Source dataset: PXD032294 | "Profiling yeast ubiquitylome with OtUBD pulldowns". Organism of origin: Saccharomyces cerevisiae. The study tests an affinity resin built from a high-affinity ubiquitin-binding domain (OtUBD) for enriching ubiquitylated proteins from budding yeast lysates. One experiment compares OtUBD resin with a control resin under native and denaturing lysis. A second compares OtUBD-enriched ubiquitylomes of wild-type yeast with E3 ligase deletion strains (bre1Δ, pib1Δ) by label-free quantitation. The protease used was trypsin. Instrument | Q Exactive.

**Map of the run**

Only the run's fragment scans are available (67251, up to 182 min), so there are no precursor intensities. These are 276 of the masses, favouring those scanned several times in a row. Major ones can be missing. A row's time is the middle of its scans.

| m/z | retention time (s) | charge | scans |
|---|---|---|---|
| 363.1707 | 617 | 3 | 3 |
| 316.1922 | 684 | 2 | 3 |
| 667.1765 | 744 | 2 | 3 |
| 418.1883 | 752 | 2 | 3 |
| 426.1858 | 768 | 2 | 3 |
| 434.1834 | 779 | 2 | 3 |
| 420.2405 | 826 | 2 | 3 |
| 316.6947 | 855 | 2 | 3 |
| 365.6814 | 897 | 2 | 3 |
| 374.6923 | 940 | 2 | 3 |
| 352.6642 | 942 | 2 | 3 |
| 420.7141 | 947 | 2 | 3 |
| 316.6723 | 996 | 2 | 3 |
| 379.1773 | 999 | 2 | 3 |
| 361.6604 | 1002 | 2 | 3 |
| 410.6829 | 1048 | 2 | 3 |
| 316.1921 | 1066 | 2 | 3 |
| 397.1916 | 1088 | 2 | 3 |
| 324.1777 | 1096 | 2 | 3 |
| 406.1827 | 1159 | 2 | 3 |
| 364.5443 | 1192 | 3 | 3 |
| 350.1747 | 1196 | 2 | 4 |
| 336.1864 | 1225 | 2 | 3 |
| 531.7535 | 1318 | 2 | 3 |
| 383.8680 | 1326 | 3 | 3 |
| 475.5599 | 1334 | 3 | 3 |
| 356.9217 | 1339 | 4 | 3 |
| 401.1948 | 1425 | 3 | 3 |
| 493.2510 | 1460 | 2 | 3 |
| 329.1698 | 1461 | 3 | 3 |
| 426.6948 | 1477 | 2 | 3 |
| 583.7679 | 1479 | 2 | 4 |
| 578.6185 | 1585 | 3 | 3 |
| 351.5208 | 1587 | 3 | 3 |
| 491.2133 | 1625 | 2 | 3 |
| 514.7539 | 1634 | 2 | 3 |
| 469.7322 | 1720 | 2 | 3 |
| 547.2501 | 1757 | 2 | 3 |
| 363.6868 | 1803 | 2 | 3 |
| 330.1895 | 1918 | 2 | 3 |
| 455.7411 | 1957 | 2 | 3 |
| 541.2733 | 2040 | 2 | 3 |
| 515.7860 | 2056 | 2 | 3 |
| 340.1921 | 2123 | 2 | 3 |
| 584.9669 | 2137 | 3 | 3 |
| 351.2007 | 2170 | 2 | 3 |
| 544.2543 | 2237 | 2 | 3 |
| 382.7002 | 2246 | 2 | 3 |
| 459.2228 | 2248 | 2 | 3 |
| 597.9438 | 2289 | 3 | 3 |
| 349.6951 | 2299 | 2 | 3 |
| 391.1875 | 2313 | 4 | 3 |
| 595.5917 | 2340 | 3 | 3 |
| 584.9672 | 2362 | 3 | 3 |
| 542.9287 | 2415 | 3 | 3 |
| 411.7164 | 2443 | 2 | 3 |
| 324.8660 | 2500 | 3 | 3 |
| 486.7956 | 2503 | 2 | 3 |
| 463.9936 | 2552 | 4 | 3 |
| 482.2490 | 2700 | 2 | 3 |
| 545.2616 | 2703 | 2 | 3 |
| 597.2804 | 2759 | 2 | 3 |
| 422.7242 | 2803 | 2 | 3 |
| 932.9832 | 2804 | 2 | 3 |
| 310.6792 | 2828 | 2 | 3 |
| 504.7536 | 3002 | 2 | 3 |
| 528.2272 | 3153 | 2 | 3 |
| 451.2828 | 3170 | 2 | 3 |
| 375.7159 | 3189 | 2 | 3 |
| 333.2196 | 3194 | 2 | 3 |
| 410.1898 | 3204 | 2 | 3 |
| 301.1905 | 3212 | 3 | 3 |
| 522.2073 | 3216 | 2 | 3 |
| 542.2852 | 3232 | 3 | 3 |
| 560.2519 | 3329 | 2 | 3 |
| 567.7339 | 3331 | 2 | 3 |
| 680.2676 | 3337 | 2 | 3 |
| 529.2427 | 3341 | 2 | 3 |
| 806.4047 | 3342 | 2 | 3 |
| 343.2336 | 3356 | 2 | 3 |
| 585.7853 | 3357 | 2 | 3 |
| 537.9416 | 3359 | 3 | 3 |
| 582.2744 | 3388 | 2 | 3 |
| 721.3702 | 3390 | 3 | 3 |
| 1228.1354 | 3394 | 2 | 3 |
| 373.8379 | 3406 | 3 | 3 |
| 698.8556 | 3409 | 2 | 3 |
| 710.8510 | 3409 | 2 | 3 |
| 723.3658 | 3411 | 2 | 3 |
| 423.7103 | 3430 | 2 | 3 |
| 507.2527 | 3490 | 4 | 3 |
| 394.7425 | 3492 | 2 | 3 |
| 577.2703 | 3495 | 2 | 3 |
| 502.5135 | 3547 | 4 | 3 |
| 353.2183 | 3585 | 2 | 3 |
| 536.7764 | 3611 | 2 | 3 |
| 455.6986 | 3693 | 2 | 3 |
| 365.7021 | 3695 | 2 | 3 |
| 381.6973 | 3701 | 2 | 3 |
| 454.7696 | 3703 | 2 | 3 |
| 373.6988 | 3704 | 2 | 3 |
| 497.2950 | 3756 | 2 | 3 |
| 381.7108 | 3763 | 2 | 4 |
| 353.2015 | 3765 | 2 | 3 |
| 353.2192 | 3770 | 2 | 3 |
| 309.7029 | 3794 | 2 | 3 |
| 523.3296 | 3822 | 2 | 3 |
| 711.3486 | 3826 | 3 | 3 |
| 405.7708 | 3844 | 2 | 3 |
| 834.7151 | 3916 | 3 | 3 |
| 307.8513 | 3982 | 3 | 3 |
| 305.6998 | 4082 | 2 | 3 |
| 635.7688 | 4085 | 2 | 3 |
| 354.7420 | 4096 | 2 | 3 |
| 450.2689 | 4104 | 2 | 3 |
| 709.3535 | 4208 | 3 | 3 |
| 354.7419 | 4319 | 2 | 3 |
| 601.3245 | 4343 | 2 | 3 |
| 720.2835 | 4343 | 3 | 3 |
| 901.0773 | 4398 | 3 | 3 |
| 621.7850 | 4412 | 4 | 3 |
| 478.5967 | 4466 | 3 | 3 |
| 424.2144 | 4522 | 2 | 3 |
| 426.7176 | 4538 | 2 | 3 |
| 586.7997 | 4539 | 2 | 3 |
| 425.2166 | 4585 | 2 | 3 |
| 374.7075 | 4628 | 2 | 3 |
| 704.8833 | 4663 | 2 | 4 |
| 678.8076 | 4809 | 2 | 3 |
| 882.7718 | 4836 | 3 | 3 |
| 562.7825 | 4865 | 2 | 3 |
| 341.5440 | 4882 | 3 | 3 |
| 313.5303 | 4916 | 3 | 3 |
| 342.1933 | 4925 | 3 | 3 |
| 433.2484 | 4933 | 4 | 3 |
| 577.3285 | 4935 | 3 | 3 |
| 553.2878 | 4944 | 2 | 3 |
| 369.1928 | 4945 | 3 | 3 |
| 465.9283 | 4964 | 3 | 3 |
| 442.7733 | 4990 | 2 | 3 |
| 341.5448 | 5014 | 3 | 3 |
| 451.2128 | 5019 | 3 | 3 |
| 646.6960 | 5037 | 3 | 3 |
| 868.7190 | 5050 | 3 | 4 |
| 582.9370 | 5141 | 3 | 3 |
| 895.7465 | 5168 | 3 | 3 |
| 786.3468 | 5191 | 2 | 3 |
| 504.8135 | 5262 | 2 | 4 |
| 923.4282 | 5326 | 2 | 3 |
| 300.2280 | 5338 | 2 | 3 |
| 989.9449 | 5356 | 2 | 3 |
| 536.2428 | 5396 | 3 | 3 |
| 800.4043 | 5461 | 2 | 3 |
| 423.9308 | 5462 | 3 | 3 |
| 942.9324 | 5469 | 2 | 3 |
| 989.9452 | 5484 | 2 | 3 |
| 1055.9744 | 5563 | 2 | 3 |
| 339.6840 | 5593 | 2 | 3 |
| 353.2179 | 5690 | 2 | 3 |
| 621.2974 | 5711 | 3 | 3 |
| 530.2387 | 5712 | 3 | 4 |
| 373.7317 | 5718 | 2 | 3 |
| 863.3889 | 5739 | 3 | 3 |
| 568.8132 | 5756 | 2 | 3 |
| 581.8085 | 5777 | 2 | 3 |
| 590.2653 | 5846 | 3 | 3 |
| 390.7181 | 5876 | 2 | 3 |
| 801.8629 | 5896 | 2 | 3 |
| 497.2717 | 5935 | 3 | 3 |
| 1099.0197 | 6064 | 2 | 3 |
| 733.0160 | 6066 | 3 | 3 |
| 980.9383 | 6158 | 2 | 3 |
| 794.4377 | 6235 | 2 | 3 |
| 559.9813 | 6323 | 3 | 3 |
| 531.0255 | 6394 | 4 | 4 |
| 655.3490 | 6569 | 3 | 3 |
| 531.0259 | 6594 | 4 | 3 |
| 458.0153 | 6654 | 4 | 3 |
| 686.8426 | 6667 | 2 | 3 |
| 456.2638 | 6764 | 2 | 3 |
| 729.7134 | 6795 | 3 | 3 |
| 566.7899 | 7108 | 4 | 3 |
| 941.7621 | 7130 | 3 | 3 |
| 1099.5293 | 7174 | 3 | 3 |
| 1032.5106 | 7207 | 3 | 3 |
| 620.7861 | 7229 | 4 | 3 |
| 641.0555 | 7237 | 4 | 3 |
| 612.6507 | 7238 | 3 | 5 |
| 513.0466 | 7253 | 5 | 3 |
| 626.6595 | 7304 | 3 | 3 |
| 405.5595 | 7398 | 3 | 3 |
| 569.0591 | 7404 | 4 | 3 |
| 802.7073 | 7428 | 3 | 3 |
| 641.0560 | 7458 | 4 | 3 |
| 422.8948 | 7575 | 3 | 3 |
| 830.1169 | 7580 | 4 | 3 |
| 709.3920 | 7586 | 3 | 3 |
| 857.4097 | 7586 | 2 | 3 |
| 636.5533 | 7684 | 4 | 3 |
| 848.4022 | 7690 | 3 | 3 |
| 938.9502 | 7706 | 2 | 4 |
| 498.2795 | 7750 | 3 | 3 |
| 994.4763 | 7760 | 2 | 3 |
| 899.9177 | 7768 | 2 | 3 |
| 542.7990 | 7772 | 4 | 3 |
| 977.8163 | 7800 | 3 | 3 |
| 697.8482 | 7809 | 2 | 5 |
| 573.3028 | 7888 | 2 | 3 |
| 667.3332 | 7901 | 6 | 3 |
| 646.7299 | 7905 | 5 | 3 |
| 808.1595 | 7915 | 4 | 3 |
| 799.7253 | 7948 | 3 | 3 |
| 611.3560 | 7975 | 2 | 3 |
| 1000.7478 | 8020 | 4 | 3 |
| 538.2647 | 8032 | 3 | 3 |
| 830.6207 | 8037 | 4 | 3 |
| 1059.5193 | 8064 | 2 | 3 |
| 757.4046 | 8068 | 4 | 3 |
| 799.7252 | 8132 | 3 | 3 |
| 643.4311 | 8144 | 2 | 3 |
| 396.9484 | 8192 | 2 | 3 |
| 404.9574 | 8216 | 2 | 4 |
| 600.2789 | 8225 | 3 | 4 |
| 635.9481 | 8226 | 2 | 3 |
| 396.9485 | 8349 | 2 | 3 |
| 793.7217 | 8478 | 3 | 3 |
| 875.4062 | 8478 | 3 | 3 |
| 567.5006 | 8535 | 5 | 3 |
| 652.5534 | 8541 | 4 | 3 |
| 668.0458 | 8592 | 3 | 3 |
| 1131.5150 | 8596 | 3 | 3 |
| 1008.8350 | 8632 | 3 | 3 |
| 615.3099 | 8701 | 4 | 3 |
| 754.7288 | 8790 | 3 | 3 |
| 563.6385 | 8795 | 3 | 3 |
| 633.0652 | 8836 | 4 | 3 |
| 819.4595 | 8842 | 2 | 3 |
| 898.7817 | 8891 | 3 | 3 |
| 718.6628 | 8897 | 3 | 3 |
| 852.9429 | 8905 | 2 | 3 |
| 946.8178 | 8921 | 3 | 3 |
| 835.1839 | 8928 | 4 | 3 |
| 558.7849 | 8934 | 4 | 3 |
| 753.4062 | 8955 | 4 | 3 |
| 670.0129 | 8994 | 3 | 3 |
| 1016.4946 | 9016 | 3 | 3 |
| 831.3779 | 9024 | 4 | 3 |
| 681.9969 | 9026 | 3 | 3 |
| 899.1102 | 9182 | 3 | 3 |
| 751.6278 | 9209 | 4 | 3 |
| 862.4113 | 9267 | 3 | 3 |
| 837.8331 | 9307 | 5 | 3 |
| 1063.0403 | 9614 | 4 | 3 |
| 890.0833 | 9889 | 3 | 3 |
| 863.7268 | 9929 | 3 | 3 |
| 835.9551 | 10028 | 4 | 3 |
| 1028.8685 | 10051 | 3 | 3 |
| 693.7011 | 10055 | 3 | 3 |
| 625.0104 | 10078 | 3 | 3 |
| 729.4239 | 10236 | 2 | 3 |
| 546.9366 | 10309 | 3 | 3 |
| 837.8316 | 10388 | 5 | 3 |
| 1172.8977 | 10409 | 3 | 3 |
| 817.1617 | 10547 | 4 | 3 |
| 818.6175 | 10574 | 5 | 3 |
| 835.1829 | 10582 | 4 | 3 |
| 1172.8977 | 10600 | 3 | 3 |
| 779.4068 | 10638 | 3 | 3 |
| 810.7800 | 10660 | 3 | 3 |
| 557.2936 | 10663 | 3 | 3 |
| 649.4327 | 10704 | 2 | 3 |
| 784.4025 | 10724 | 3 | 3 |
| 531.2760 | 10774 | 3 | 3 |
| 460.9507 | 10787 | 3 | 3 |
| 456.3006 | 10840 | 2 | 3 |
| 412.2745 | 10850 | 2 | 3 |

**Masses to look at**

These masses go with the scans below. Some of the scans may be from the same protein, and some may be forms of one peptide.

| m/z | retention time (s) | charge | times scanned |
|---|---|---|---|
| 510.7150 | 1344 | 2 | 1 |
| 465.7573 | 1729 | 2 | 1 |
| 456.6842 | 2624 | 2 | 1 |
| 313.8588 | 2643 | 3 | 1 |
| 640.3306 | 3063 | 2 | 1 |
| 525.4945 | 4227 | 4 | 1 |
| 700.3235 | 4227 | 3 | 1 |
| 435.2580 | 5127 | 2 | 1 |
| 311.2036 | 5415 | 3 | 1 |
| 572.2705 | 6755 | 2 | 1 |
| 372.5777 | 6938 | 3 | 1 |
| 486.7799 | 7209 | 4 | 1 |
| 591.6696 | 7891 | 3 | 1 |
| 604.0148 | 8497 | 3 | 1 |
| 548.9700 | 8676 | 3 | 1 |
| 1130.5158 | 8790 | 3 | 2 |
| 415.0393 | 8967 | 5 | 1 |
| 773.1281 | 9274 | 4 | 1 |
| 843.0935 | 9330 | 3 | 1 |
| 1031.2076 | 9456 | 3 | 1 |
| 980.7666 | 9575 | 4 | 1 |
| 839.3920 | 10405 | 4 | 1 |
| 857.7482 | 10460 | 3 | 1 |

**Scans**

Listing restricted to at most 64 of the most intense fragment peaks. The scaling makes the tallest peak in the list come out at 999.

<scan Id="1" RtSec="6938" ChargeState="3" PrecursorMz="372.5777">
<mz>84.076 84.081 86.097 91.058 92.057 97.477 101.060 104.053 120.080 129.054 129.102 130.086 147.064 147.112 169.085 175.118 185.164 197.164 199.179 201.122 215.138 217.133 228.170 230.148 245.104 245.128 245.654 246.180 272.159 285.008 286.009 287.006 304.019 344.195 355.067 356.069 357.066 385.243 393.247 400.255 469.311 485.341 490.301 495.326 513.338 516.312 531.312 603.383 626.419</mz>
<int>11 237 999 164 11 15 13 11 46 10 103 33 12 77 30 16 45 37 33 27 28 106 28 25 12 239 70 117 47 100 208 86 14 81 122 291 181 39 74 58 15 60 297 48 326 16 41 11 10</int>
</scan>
Possible peptides:
* KTLGIIPFVK, probability 99%
Peak assignments: 84.081 is K-NH3 immonium | 86.097 is L/I immonium | 120.080 is F immonium | 129.102 is y1-H2O | 130.086 is y1-NH3 | 147.112 is y1 | 215.138 is int TL | 217.133 is int PF-CO | 228.170 is y2-H2O | 230.148 is b2 | 245.128 is int PF | 245.654 is y4^2+ | 246.180 is y2 | 272.159 is int TLG | 344.195 is int PFV | 385.243 is int TLGI | 393.247 is y3 | 400.255 is b4 | 485.341 is a5 | 490.301 is y4 | 495.326 is b5-H2O | 513.338 is b5 | 603.383 is y5 | 626.419 is b6

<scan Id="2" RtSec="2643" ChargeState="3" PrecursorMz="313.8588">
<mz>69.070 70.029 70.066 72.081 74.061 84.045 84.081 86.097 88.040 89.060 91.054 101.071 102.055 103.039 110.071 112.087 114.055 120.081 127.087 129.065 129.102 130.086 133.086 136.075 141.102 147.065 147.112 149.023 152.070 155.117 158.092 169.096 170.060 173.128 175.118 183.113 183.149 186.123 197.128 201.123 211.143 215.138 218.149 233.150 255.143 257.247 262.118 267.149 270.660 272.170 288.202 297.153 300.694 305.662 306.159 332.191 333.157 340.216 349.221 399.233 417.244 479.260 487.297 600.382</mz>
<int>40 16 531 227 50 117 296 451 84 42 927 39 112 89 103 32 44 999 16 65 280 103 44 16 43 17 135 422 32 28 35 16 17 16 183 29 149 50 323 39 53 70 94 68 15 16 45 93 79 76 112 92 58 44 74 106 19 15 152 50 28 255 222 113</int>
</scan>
Possible peptides:
* EIPLSKPR, probability 99%
Peak assignments: 70.066 is P immonium | 84.045 is E-H2O immonium | 84.081 is K-NH3 immonium | 86.097 is L/I immonium | 102.055 is a1 | 112.087 is R-NH3 immonium | 158.092 is y1-NH3 | 175.118 is y1 | 215.138 is a2 | 233.150 is y6^3+ | 255.143 is y2-NH3 | 272.170 is y2 | 300.694 is y5^2+ | 340.216 is y6-H2O^2+ | 349.221 is y6^2+ | 487.297 is y4 | 600.382 is y5

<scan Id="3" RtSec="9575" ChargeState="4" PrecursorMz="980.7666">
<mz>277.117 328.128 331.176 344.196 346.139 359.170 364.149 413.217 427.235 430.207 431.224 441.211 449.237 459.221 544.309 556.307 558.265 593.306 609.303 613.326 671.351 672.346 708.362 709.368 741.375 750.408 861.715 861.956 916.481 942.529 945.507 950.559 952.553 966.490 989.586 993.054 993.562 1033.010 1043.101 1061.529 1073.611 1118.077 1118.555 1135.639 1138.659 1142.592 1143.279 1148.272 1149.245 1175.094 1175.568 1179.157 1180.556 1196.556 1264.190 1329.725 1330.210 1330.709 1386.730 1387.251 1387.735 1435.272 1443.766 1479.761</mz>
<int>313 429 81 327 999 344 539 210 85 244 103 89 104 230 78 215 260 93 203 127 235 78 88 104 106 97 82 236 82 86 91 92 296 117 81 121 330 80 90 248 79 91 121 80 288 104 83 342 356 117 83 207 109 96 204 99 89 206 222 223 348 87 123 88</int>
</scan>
Possible peptides:
* EFSIPNFAQLNSSQSNAVSHVLQ(deam)RPLSLIQGPPGTGK, probability 40%
* EFSIPNFAQLNSSQSN(deam)AVSHVLQRPLSLIQGPPGTGK, probability 25%
* EFSIPNFAQLNSSQSNAVSHVLQRPLSLIQ(deam)GPPGTGK, probability 15%
Same sequence; the site is what is uncertain.
Peak assignments under the best match: 277.117 is b2 | 344.196 is y4-H2O | 346.139 is b3-H2O | 359.170 is int PNF | 364.149 is b3 | 430.207 is int PNFA | 459.221 is b4-H2O | 556.307 is y6 | 558.265 is int PNFAQ | 613.326 is y7 | 671.351 is int PNFAQL | 741.375 is y8 | 993.562 is y19^2+ | 1043.101 is y20^2+ | 1135.639 is y22^2+ | 1179.157 is y23^2+ | 1330.210 is y26^2+ | 1330.709 is y26^2+ isotope | 1387.251 is y27^2+ | 1435.272 is y28-NH3^2+ | 1443.766 is y28^2+

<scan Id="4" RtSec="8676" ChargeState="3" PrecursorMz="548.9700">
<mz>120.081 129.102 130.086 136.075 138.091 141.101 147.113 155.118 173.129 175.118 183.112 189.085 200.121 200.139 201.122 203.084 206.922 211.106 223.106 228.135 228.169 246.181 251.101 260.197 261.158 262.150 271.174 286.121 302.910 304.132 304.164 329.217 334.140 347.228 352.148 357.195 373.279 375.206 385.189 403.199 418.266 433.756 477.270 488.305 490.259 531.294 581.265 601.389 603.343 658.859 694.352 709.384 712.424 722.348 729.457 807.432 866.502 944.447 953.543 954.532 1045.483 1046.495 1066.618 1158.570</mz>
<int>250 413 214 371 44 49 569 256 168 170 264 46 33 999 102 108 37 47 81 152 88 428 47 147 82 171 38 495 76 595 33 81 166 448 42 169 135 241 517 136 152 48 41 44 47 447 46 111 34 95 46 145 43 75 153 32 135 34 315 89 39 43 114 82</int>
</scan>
Possible peptides:
* NLTSYLSHQIDLLK, probability 99%
Peak assignments: 129.102 is y1-H2O | 130.086 is y1-NH3 | 136.075 is Y immonium | 147.113 is y1 | 200.139 is a2 | 211.106 is b2-NH3 | 228.135 is b2 | 260.197 is y2 | 334.140 is int TSY-H2O | 352.148 is int TSY | 373.279 is y3 | 433.756 is y7^2+ | 477.270 is y8^2+ | 488.305 is y4 | 601.389 is y5 | 658.859 is y11^2+ | 709.384 is y12^2+ | 712.424 is y6-NH3 | 729.457 is y6 | 866.502 is y7 | 953.543 is y8 | 1066.618 is y9

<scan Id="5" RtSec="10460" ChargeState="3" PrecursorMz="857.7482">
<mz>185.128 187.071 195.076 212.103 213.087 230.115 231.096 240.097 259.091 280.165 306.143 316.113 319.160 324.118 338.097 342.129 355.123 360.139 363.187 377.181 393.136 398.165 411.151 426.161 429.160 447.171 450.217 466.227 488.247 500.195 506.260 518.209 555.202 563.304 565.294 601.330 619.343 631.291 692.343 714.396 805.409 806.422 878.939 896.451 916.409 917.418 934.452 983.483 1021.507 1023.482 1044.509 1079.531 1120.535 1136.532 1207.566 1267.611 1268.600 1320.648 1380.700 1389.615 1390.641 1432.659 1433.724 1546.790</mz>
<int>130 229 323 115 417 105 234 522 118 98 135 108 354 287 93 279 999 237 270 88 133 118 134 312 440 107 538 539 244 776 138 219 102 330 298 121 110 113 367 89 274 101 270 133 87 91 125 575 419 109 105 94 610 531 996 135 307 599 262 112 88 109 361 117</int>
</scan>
Possible peptides:
* QQDAEELFTQLFHSMSIVFGDK at M+1, probability 85%
Peak assignments: 240.097 is b2-NH3 | 316.113 is int DAE | 319.160 is y3 | 355.123 is b3-NH3 | 377.181 is int FTQ | 426.161 is b4-NH3 | 466.227 is y4 | 555.202 is b5-NH3 | 565.294 is y5 | 805.409 is y14^2+ | 878.939 is y15^2+ | 896.451 is y8 | 983.483 is y9 | 1120.535 is y10 | 1267.611 is y11 | 1380.700 is y12 | 1432.659 is b12-H2O

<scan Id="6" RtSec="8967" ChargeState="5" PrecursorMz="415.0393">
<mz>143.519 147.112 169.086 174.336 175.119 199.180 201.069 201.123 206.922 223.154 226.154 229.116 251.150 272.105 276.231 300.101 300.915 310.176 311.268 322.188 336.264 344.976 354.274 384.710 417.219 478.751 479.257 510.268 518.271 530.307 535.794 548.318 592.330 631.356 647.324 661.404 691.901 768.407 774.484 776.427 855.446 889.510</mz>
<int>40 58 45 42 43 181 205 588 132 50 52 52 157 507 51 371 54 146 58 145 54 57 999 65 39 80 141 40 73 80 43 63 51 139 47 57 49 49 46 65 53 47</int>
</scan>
Possible peptides:
* DLIHPSILLLTSHLAHYK, probability 99%
Peak assignments: 147.112 is y1 | 201.123 is a2 | 229.116 is b2 | 310.176 is y2 | 322.188 is int HLA | 384.710 is y6^2+ | 478.751 is y8^2+ | 479.257 is b4 | 518.271 is y4 | 631.356 is y5 | 768.407 is y6 | 776.427 is b7 | 855.446 is y7 | 889.510 is b8

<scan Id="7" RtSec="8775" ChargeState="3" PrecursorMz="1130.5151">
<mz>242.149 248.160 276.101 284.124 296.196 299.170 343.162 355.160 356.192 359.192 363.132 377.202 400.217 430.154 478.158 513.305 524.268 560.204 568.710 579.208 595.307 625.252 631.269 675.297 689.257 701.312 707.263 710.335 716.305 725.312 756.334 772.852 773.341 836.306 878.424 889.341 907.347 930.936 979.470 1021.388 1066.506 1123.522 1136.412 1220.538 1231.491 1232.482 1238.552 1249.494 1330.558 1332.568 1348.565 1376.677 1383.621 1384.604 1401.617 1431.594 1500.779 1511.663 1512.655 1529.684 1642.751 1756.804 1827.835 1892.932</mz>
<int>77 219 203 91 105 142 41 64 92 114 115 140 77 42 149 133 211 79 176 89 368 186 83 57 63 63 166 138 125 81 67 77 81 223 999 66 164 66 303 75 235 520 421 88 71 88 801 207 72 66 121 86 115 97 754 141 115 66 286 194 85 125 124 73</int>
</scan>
Possible peptides: no confident match

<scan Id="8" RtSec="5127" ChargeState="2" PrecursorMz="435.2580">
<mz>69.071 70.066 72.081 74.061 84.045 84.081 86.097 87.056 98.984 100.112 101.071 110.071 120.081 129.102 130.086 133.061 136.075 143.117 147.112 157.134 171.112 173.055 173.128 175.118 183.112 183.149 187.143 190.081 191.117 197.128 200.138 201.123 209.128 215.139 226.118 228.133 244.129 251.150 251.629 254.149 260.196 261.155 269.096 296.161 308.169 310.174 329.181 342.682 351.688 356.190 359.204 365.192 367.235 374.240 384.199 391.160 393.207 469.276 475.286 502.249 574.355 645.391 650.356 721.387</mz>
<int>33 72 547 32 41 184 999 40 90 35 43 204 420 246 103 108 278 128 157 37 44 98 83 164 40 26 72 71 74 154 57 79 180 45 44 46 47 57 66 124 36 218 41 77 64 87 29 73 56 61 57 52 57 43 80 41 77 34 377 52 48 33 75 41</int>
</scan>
Possible peptides:
* (pyro)-QIAVTINK, probability 99%
Peak assignments: 72.081 is V immonium | 74.061 is T immonium | 84.045 is a1 | 84.081 is K-NH3 immonium | 86.097 is L/I immonium | 87.056 is N immonium | 101.071 is Q immonium | 129.102 is y1-H2O | 130.086 is y1-NH3 | 147.112 is y1 | 197.128 is a2 | 244.129 is y2-NH3 | 261.155 is y2 | 296.161 is b3 | 329.181 is int TIN | 374.240 is y3 | 475.286 is y4 | 574.355 is y5 | 645.391 is y6

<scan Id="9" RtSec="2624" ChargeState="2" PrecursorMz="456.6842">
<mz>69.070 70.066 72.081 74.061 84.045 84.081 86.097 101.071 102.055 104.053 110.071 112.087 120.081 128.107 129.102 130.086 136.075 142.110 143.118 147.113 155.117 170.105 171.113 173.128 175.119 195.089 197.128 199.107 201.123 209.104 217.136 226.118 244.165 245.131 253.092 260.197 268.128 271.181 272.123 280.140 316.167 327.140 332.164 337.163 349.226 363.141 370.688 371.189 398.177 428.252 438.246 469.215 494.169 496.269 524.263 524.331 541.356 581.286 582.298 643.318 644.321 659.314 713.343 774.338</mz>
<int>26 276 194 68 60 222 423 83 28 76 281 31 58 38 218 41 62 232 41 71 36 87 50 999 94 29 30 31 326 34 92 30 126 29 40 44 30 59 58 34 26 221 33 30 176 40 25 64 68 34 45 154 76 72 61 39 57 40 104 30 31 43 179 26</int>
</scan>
Possible peptides: none found

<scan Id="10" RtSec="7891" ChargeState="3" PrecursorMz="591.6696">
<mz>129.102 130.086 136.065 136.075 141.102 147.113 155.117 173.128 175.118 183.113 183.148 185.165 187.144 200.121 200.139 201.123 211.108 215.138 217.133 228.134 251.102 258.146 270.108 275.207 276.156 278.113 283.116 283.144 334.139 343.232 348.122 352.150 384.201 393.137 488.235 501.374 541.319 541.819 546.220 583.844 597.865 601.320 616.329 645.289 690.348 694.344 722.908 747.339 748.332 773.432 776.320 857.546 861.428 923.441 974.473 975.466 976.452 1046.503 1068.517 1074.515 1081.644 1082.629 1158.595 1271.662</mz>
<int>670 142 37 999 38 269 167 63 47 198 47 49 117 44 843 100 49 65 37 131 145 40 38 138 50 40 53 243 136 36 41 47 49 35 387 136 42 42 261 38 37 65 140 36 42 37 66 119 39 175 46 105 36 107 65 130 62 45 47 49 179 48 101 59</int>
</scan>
Relative to scan 4, this peptide measures about 128.10 Da heavier. Shared peaks include that scan's b2 and y1. Shifted by that mass, divided by the ion's charge: scan 4's y3 to 501.374 (y4 here), y6 to 857.546 (y7 here), y8 to 1081.644 (y9 here), y8^2+ to 541.319 (y9^2+ here), y11^2+ to 722.908 (y12^2+ here).
Possible peptides:
* NLTSYLSHQIDLLKK, probability 99%
Peak assignments: 129.102 is y1-H2O | 130.086 is y1-NH3 | 136.075 is Y immonium | 147.113 is y1 | 173.128 is int LS-CO | 183.113 is int LS-H2O | 187.144 is int LT-CO | 200.139 is a2 | 201.123 is int LS | 211.108 is b2-NH3 | 215.138 is int LT | 228.134 is b2 | 251.102 is int SY | 275.207 is y2 | 334.139 is int TSY-H2O | 352.150 is int TSY | 501.374 is y4 | 541.319 is y9^2+ | 541.819 is y9^2+ isotope | 597.865 is y10^2+ | 722.908 is y12^2+ | 773.432 is y13^2+ | 857.546 is y7 | 1081.644 is y9

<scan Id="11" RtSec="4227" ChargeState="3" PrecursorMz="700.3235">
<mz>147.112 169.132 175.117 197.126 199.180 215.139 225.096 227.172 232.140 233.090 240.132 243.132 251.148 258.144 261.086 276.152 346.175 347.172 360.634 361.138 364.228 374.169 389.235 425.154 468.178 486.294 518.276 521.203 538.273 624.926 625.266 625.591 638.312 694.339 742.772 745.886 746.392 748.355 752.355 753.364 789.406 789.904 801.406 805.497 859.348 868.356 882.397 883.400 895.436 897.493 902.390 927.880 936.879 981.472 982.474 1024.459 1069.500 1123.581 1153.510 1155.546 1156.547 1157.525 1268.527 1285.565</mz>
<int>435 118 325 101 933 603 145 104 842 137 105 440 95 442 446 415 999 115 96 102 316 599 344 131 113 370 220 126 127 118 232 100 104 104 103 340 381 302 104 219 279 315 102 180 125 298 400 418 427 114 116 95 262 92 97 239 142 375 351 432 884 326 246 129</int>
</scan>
Possible peptides:
* LIHSNEHDEEFTEEIEK, probability 99%
Peak assignments: 147.112 is y1 | 199.180 is a2 | 227.172 is b2 | 258.144 is y2-H2O | 276.152 is y2 | 364.228 is b3 | 389.235 is y3 | 468.178 is int HSNE | 518.276 is y4 | 624.926 is y15^3+ | 625.266 is y15^3+ isotope | 694.339 is b6 | 748.355 is y6 | 859.348 is y14-H2O^2+ | 868.356 is y14^2+ | 895.436 is y7 | 927.880 is y15-H2O^2+ | 936.879 is y15^2+ | 1024.459 is y8 | 1153.510 is y9 | 1268.527 is y10

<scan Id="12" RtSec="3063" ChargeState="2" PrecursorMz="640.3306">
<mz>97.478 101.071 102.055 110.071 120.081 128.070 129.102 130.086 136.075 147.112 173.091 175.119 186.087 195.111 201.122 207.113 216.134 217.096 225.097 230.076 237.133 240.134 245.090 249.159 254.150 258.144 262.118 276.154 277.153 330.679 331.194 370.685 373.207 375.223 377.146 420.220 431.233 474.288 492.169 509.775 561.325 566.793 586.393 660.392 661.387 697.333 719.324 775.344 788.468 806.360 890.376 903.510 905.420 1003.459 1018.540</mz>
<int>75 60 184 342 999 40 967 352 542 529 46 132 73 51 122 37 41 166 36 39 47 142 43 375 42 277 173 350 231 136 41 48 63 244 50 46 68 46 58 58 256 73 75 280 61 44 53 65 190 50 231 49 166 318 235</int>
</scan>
Possible peptides:
* FNDDKVSVVEK, probability 99%
Peak assignments: 102.055 is E immonium | 120.081 is F immonium | 129.102 is y1-H2O | 130.086 is y1-NH3 | 147.112 is y1 | 230.076 is int ND | 245.090 is b2-NH3 | 258.144 is y2-H2O | 262.118 is b2 | 276.154 is y2 | 375.223 is y3 | 377.146 is b3 | 474.288 is y4 | 492.169 is b4 | 509.775 is y9^2+ | 561.325 is y5 | 566.793 is y10^2+ | 660.392 is y6 | 719.324 is b6 | 806.360 is b7 | 903.510 is y8 | 905.420 is b8 | 1018.540 is y9

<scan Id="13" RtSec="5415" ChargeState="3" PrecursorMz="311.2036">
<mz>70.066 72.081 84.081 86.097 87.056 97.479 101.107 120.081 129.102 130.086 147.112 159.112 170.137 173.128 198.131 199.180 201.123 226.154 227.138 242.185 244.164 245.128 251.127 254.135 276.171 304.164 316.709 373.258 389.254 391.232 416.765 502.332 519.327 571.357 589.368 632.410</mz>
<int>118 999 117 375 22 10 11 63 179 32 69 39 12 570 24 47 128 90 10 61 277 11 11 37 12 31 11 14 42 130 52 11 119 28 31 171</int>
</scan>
Possible peptides:
* VSLIKFPK, probability 99%
Peak assignments: 70.066 is P immonium | 72.081 is V immonium | 84.081 is K-NH3 immonium | 86.097 is L/I immonium | 101.107 is K immonium | 120.081 is F immonium | 129.102 is y1-H2O | 130.086 is y1-NH3 | 147.112 is y1 | 159.112 is a2 | 173.128 is int SL-CO | 201.123 is int SL | 226.154 is y2-H2O | 227.138 is y2-NH3 | 242.185 is int IK | 244.164 is y2 | 245.128 is int FP | 276.171 is int KF | 316.709 is y5^2+ | 389.254 is int IKF | 391.232 is y3 | 416.765 is y7^2+ | 519.327 is y4 | 632.410 is y5

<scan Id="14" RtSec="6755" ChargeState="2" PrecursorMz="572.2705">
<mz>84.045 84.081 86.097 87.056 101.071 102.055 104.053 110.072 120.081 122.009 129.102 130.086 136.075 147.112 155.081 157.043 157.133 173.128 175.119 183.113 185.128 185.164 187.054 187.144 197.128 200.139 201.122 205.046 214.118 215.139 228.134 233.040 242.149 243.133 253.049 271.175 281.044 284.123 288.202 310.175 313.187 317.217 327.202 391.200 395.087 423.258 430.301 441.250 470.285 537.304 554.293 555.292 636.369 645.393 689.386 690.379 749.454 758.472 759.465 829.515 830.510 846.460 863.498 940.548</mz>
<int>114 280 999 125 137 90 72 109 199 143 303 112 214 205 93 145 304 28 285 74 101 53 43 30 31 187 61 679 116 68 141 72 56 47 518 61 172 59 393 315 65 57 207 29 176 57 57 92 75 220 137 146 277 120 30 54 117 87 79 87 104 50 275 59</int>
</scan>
Possible peptides:
* C(mmts)MNIVNIYK, probability 99%
Peak assignments: 84.081 is K-NH3 immonium | 86.097 is L/I immonium | 87.056 is N immonium | 104.053 is M immonium | 122.009 is a1 | 129.102 is y1-H2O | 130.086 is y1-NH3 | 136.075 is Y immonium | 147.112 is y1 | 253.049 is a2 | 281.044 is b2 | 310.175 is y2 | 327.202 is int NIV | 395.087 is b3 | 423.258 is y3 | 537.304 is y4 | 636.369 is y5 | 749.454 is y6 | 863.498 is y7
Probable co-eluting peptide: AIQALSQLGIK [z=2] - 185.128 is b2 | 313.187 is b3 | 317.217 is y3 | 430.301 is y4 | 645.393 is y6 | 758.472 is y7 | 829.515 is y8

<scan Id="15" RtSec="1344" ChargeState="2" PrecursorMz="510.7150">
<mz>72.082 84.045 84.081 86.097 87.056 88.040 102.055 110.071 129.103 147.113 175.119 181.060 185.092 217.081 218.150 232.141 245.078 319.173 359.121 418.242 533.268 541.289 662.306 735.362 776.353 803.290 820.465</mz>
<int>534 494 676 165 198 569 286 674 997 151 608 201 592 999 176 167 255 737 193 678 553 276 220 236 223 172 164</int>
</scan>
Possible peptides:
* DENEDVSGR, probability 99%
Peak assignments: 72.082 is V immonium | 84.045 is E-H2O immonium | 87.056 is N immonium | 88.040 is a1 | 102.055 is E immonium | 175.119 is y1 | 217.081 is a2 | 232.141 is y2 | 245.078 is b2 | 319.173 is y3 | 359.121 is b3 | 418.242 is y4 | 533.268 is y5 | 662.306 is y6 | 776.353 is y7

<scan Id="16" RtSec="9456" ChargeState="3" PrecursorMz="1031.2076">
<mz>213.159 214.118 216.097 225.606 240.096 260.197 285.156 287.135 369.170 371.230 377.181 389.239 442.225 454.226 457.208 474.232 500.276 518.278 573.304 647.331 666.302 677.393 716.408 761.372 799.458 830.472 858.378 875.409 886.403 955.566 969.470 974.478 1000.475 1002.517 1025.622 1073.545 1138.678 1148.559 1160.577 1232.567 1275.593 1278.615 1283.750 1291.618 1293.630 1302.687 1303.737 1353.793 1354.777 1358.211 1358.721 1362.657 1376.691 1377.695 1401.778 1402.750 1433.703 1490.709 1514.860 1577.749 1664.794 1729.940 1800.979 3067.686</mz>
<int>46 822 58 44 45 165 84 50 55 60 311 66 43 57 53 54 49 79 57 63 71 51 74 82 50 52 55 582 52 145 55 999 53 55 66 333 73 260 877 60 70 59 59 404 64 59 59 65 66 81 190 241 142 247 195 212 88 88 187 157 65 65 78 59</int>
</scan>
Possible peptides:
* VNYPVLIRPSYVLSGAAMSVVNNEEELK, probability 99%
Peak assignments: 213.159 is int VL | 214.118 is b2 | 216.097 is int SGA | 260.197 is y2 | 287.135 is int SGAA | 371.230 is y3-H2O | 377.181 is b3 | 389.239 is y3 | 457.208 is b4-NH3 | 474.232 is b4 | 500.276 is y4-H2O | 518.278 is y4 | 573.304 is b5 | 647.331 is y5 | 761.372 is y6 | 799.458 is b7 | 858.378 is y7-NH3 | 875.409 is y7 | 955.566 is b8 | 974.478 is y8 | 1073.545 is y9 | 1160.577 is y10 | 1291.618 is y11 | 1358.211 is y25^2+ | 1358.721 is y25^2+ isotope | 1362.657 is y12 | 1401.778 is b12 | 1433.703 is y13 | 1490.709 is y14 | 1514.860 is b13 | 1577.749 is y15 | 1729.940 is b16 | 1800.979 is b17

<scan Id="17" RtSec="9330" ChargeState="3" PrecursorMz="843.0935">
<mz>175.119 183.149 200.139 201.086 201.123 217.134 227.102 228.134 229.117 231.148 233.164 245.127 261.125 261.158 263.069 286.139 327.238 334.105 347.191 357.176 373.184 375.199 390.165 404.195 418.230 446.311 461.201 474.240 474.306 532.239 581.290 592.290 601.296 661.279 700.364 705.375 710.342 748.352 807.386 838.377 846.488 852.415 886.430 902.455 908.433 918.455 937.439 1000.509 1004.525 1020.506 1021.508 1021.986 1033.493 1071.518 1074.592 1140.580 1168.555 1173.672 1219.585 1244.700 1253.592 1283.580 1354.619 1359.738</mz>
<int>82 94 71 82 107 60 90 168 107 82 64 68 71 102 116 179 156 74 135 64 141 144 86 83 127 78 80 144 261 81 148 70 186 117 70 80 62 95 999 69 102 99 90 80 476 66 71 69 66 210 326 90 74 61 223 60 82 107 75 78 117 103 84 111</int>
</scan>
Possible peptides:
* KVVFPFQLDVADM(ox)LTPEYAAEK, probability 90%
Peak assignments: 201.086 is int AE | 201.123 is int LD-CO | 217.134 is int FP-CO | 227.102 is int PE | 229.117 is int LD | 245.127 is int FP | 261.125 is int M(ox)L | 263.069 is int DM(ox) | 286.139 is int DVA | 327.238 is b3 | 334.105 is int ADM(ox) | 347.191 is y3 | 357.176 is int QLD | 373.184 is int PFQ | 390.165 is int PEY | 404.195 is y7^2+ | 418.230 is y4 | 446.311 is a4 | 461.201 is int PEYA | 474.306 is b4 | 532.239 is int PEYAA | 581.290 is y5 | 601.296 is int PFQLD | 661.279 is int PEYAAE | 700.364 is int PFQLDV | 710.342 is y6 | 807.386 is y7 | 846.488 is b7 | 908.433 is y8 | 1021.508 is y9 | 1074.592 is b9 | 1168.555 is y10 | 1173.672 is b10 | 1219.585 is y11-CH4SO | 1244.700 is b11 | 1283.580 is y11 | 1354.619 is y12 | 1359.738 is b12

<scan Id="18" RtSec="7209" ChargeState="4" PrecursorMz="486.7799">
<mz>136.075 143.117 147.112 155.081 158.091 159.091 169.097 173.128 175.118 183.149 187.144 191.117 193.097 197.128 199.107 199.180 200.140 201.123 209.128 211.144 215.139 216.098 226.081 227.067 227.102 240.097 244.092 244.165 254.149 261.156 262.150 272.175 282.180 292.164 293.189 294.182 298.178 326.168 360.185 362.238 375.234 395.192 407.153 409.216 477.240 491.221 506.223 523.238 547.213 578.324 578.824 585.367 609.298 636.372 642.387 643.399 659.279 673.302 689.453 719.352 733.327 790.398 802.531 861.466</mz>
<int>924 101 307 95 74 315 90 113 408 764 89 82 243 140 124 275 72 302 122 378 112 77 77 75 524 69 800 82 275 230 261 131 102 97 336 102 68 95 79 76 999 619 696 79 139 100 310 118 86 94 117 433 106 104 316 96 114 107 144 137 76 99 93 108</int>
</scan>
Possible peptides:
* YKDIKPEPLAFGPILSR, probability 90%
Peak assignments: 136.075 is Y immonium | 158.091 is y1-NH3 | 175.118 is y1 | 262.150 is y2 | 282.180 is int PLA | 292.164 is b2 | 293.189 is y5^2+ | 375.234 is y3 | 578.324 is b10^2+ | 578.824 is b10^2+ isotope | 585.367 is y5 | 642.387 is y6

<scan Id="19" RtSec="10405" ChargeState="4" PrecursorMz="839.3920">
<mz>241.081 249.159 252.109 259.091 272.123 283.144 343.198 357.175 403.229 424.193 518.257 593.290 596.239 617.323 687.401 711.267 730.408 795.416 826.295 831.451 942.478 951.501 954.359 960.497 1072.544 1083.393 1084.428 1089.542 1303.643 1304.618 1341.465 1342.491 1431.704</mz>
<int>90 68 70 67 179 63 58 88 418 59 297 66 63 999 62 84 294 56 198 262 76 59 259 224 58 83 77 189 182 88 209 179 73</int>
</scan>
Possible peptides:
* HNTAGDDDQEEEIQDILKDVEETIVDLDR, probability 99%
Peak assignments: 241.081 is int EE-H2O | 252.109 is b2 | 259.091 is int EE | 343.198 is int KDV | 357.175 is int IQD | 403.229 is y3 | 424.193 is b4 | 518.257 is y4 | 596.239 is b6 | 617.323 is y5 | 711.267 is b7 | 730.408 is y6 | 826.295 is b8 | 831.451 is y7 | 942.478 is y8-H2O | 954.359 is b9 | 960.497 is y8 | 1083.393 is b10 | 1089.542 is y9 | 1303.643 is y11 | 1341.465 is b12

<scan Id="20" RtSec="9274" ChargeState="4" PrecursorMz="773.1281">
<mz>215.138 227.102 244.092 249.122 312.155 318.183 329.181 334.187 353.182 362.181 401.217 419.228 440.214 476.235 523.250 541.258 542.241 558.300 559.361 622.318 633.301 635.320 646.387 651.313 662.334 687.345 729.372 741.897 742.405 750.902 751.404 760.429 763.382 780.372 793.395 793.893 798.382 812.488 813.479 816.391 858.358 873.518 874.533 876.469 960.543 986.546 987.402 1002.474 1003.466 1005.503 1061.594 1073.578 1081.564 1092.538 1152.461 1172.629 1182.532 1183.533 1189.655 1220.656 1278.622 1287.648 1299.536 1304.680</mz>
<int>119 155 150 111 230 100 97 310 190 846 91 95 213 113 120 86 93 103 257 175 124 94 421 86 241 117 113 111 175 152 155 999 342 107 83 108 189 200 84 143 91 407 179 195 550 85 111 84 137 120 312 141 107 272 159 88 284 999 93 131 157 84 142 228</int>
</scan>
Possible peptides:
* HKFSSILDSIDVDQPEWSELTSVEEAK, probability 90%
Peak assignments: 329.181 is y3-H2O | 476.235 is y4 | 622.318 is b11^2+ | 662.334 is y6 | 729.372 is b13^2+ | 763.382 is y7 | 793.395 is b14^2+ | 793.893 is b14^2+ isotope | 876.469 is y8 | 1005.503 is y9 | 1092.538 is y10 | 1278.622 is y11

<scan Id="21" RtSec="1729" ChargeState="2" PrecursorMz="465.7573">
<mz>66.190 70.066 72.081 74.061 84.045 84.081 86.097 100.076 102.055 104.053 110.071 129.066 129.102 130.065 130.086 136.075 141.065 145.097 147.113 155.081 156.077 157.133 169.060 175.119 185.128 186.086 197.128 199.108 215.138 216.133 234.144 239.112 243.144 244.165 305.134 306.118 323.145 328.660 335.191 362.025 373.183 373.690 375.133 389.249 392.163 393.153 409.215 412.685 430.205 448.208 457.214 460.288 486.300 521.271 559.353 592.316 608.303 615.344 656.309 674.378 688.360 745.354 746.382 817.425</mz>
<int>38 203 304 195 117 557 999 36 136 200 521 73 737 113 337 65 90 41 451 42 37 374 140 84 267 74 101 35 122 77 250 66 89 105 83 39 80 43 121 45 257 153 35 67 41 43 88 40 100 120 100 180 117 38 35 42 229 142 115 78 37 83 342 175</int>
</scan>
Possible peptides:
* LAMENKPK, probability 99%
Peak assignments: 70.066 is P immonium | 84.045 is E-H2O immonium | 84.081 is K-NH3 immonium | 86.097 is L/I immonium | 102.055 is E immonium | 104.053 is M immonium | 129.102 is y1-H2O | 130.086 is y1-NH3 | 147.113 is y1 | 157.133 is a2 | 185.128 is b2 | 244.165 is y2 | 375.133 is int MEN | 409.215 is y7^2+ | 486.300 is y4 | 615.344 is y5 | 746.382 is y6 | 817.425 is y7

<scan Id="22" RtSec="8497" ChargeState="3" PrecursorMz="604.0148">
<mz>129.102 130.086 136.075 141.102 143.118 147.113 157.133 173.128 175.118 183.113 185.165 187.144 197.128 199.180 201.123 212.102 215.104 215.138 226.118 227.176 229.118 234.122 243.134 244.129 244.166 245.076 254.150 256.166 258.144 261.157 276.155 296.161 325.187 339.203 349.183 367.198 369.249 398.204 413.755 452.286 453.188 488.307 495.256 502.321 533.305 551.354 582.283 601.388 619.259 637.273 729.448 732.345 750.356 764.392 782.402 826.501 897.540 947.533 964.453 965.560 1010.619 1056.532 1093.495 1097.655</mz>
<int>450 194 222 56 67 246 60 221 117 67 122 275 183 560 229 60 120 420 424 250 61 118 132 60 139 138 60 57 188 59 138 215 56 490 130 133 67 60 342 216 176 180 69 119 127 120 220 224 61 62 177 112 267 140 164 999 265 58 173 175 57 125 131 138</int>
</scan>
Possible peptides:
* ELAAQSLSLAPQILVEK, probability 99%
Peak assignments: 129.102 is y1-H2O | 130.086 is y1-NH3 | 147.113 is y1 | 215.138 is a2 | 243.134 is b2 | 256.166 is int LAA | 258.144 is y2-H2O | 276.155 is y2 | 296.161 is b3-H2O | 339.203 is int PQI | 367.198 is b4-H2O | 413.755 is y7^2+ | 452.286 is int PQIL | 488.307 is y4 | 495.256 is b5-H2O | 551.354 is int PQILV | 582.283 is b6-H2O | 601.388 is y5 | 729.448 is y6 | 782.402 is b8-H2O | 826.501 is y7 | 897.540 is y8 | 1010.619 is y9 | 1097.655 is y10

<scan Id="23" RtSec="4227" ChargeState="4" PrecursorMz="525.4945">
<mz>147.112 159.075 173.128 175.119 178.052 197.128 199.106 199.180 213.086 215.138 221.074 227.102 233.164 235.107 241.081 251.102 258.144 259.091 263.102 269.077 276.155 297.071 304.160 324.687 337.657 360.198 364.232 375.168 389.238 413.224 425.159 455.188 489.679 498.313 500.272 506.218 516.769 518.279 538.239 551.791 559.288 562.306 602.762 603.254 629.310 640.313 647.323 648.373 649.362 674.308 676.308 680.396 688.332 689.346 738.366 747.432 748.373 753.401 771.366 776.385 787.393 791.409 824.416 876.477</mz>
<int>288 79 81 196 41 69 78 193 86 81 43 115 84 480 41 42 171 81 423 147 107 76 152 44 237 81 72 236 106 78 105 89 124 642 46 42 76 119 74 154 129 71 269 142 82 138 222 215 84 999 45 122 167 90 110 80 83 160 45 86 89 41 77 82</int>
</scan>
The same neutral mass as scan 11, at another charge and at about the same time. Recurring here: scan 11's b3, y1, y2, y3, y4 and y6.
Possible peptides:
* LIHSNEHDEEFTEEIEK, probability 99%
Peak assignments: 147.112 is y1 | 199.180 is a2 | 258.144 is y2-H2O | 276.155 is y2 | 364.232 is b3 | 389.238 is y3 | 500.272 is y4-H2O | 518.279 is y4 | 538.239 is b9^2+ | 602.762 is b10^2+ | 629.310 is y5-H2O | 647.323 is y5 | 676.308 is b11^2+ | 748.373 is y6

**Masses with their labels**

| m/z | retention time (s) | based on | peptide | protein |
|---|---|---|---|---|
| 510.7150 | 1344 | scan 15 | DENEDVSGR | TLG1 |
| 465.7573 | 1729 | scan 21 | LAMENKPK | GCD2 |
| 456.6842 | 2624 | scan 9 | not assigned | - |
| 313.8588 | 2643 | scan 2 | EIPLSKPR | ATG21 |
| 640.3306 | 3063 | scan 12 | FNDDKVSVVEK | UBP6 |
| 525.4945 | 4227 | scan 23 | LIHSNEHDEEFTEEIEK | YMR209C |
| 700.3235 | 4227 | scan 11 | LIHSNEHDEEFTEEIEK | YMR209C |
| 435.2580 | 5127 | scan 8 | (pyro)-QIAVTINK | CPA2 |
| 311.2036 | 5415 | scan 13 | VSLIKFPK | CPA2 |
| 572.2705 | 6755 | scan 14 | C(mmts)MNIVNIYK | CPA2 |
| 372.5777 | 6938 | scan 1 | KTLGIIPFVK | CPA2 |
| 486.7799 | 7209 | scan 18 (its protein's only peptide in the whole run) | YKDIKPEPLAFGPILSR | HIR3 (rests on one peptide) |
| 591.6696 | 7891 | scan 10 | NLTSYLSHQIDLLKK | GCD2 |
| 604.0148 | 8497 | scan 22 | ELAAQSLSLAPQILVEK | CPA2 |
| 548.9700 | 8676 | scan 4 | NLTSYLSHQIDLLK | GCD2 |
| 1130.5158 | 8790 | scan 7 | not assigned | - |
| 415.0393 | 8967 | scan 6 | DLIHPSILLLTSHLAHYK | GCD2 |
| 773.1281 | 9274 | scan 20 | HKFSSILDSIDVDQPEWSELTSVEEAK | CPA2 |
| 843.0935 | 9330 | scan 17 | KVVFPFQLDVADM(ox)LTPEYAAEK | UBP6 |
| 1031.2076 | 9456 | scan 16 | VNYPVLIRPSYVLSGAAMSVVNNEEELK | CPA2 |
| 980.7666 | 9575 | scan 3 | EFSIPNFAQLNSSQSNAVSHVLQ(deam)RPLSLIQGPPGTGK (only a guess) | NAM7, if the peptide is right |
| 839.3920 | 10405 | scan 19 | HNTAGDDDQEEEIQDILKDVEETIVDLDR | TLG1 |
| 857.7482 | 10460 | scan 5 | QQDAEELFTQLFHSMSIVFGDK at M+1 | UBP6 |

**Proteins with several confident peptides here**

- Scans 1, 8, 13, 14, 16, 20 and 22: 7 peptides of Carbamoyl phosphate synthase arginine-specific large chain (CPA2, P03965). These scans cover residues 211-227, 479-487, 515-522, 538-547, 695-721, 727-754 and 1016-1023 of its 1118 residues.
- Scans 4, 6, 10 and 21: 4 peptides of Translation initiation factor eIF2B subunit delta (GCD2, P12754). These scans cover residues 268-285, 318-332 and 565-572 of its 651 residues.
- Scans 5, 12 and 17: 3 peptides of Ubiquitin carboxyl-terminal hydrolase 6 (UBP6, P43593). These scans cover residues 207-228, 332-353 and 464-474 of its 499 residues.
- Scans 15 and 19: 2 peptides of t-SNARE affecting a late Golgi compartment protein 1 (TLG1, Q03322). These scans cover residues 29-57 and 65-73 of its 224 residues.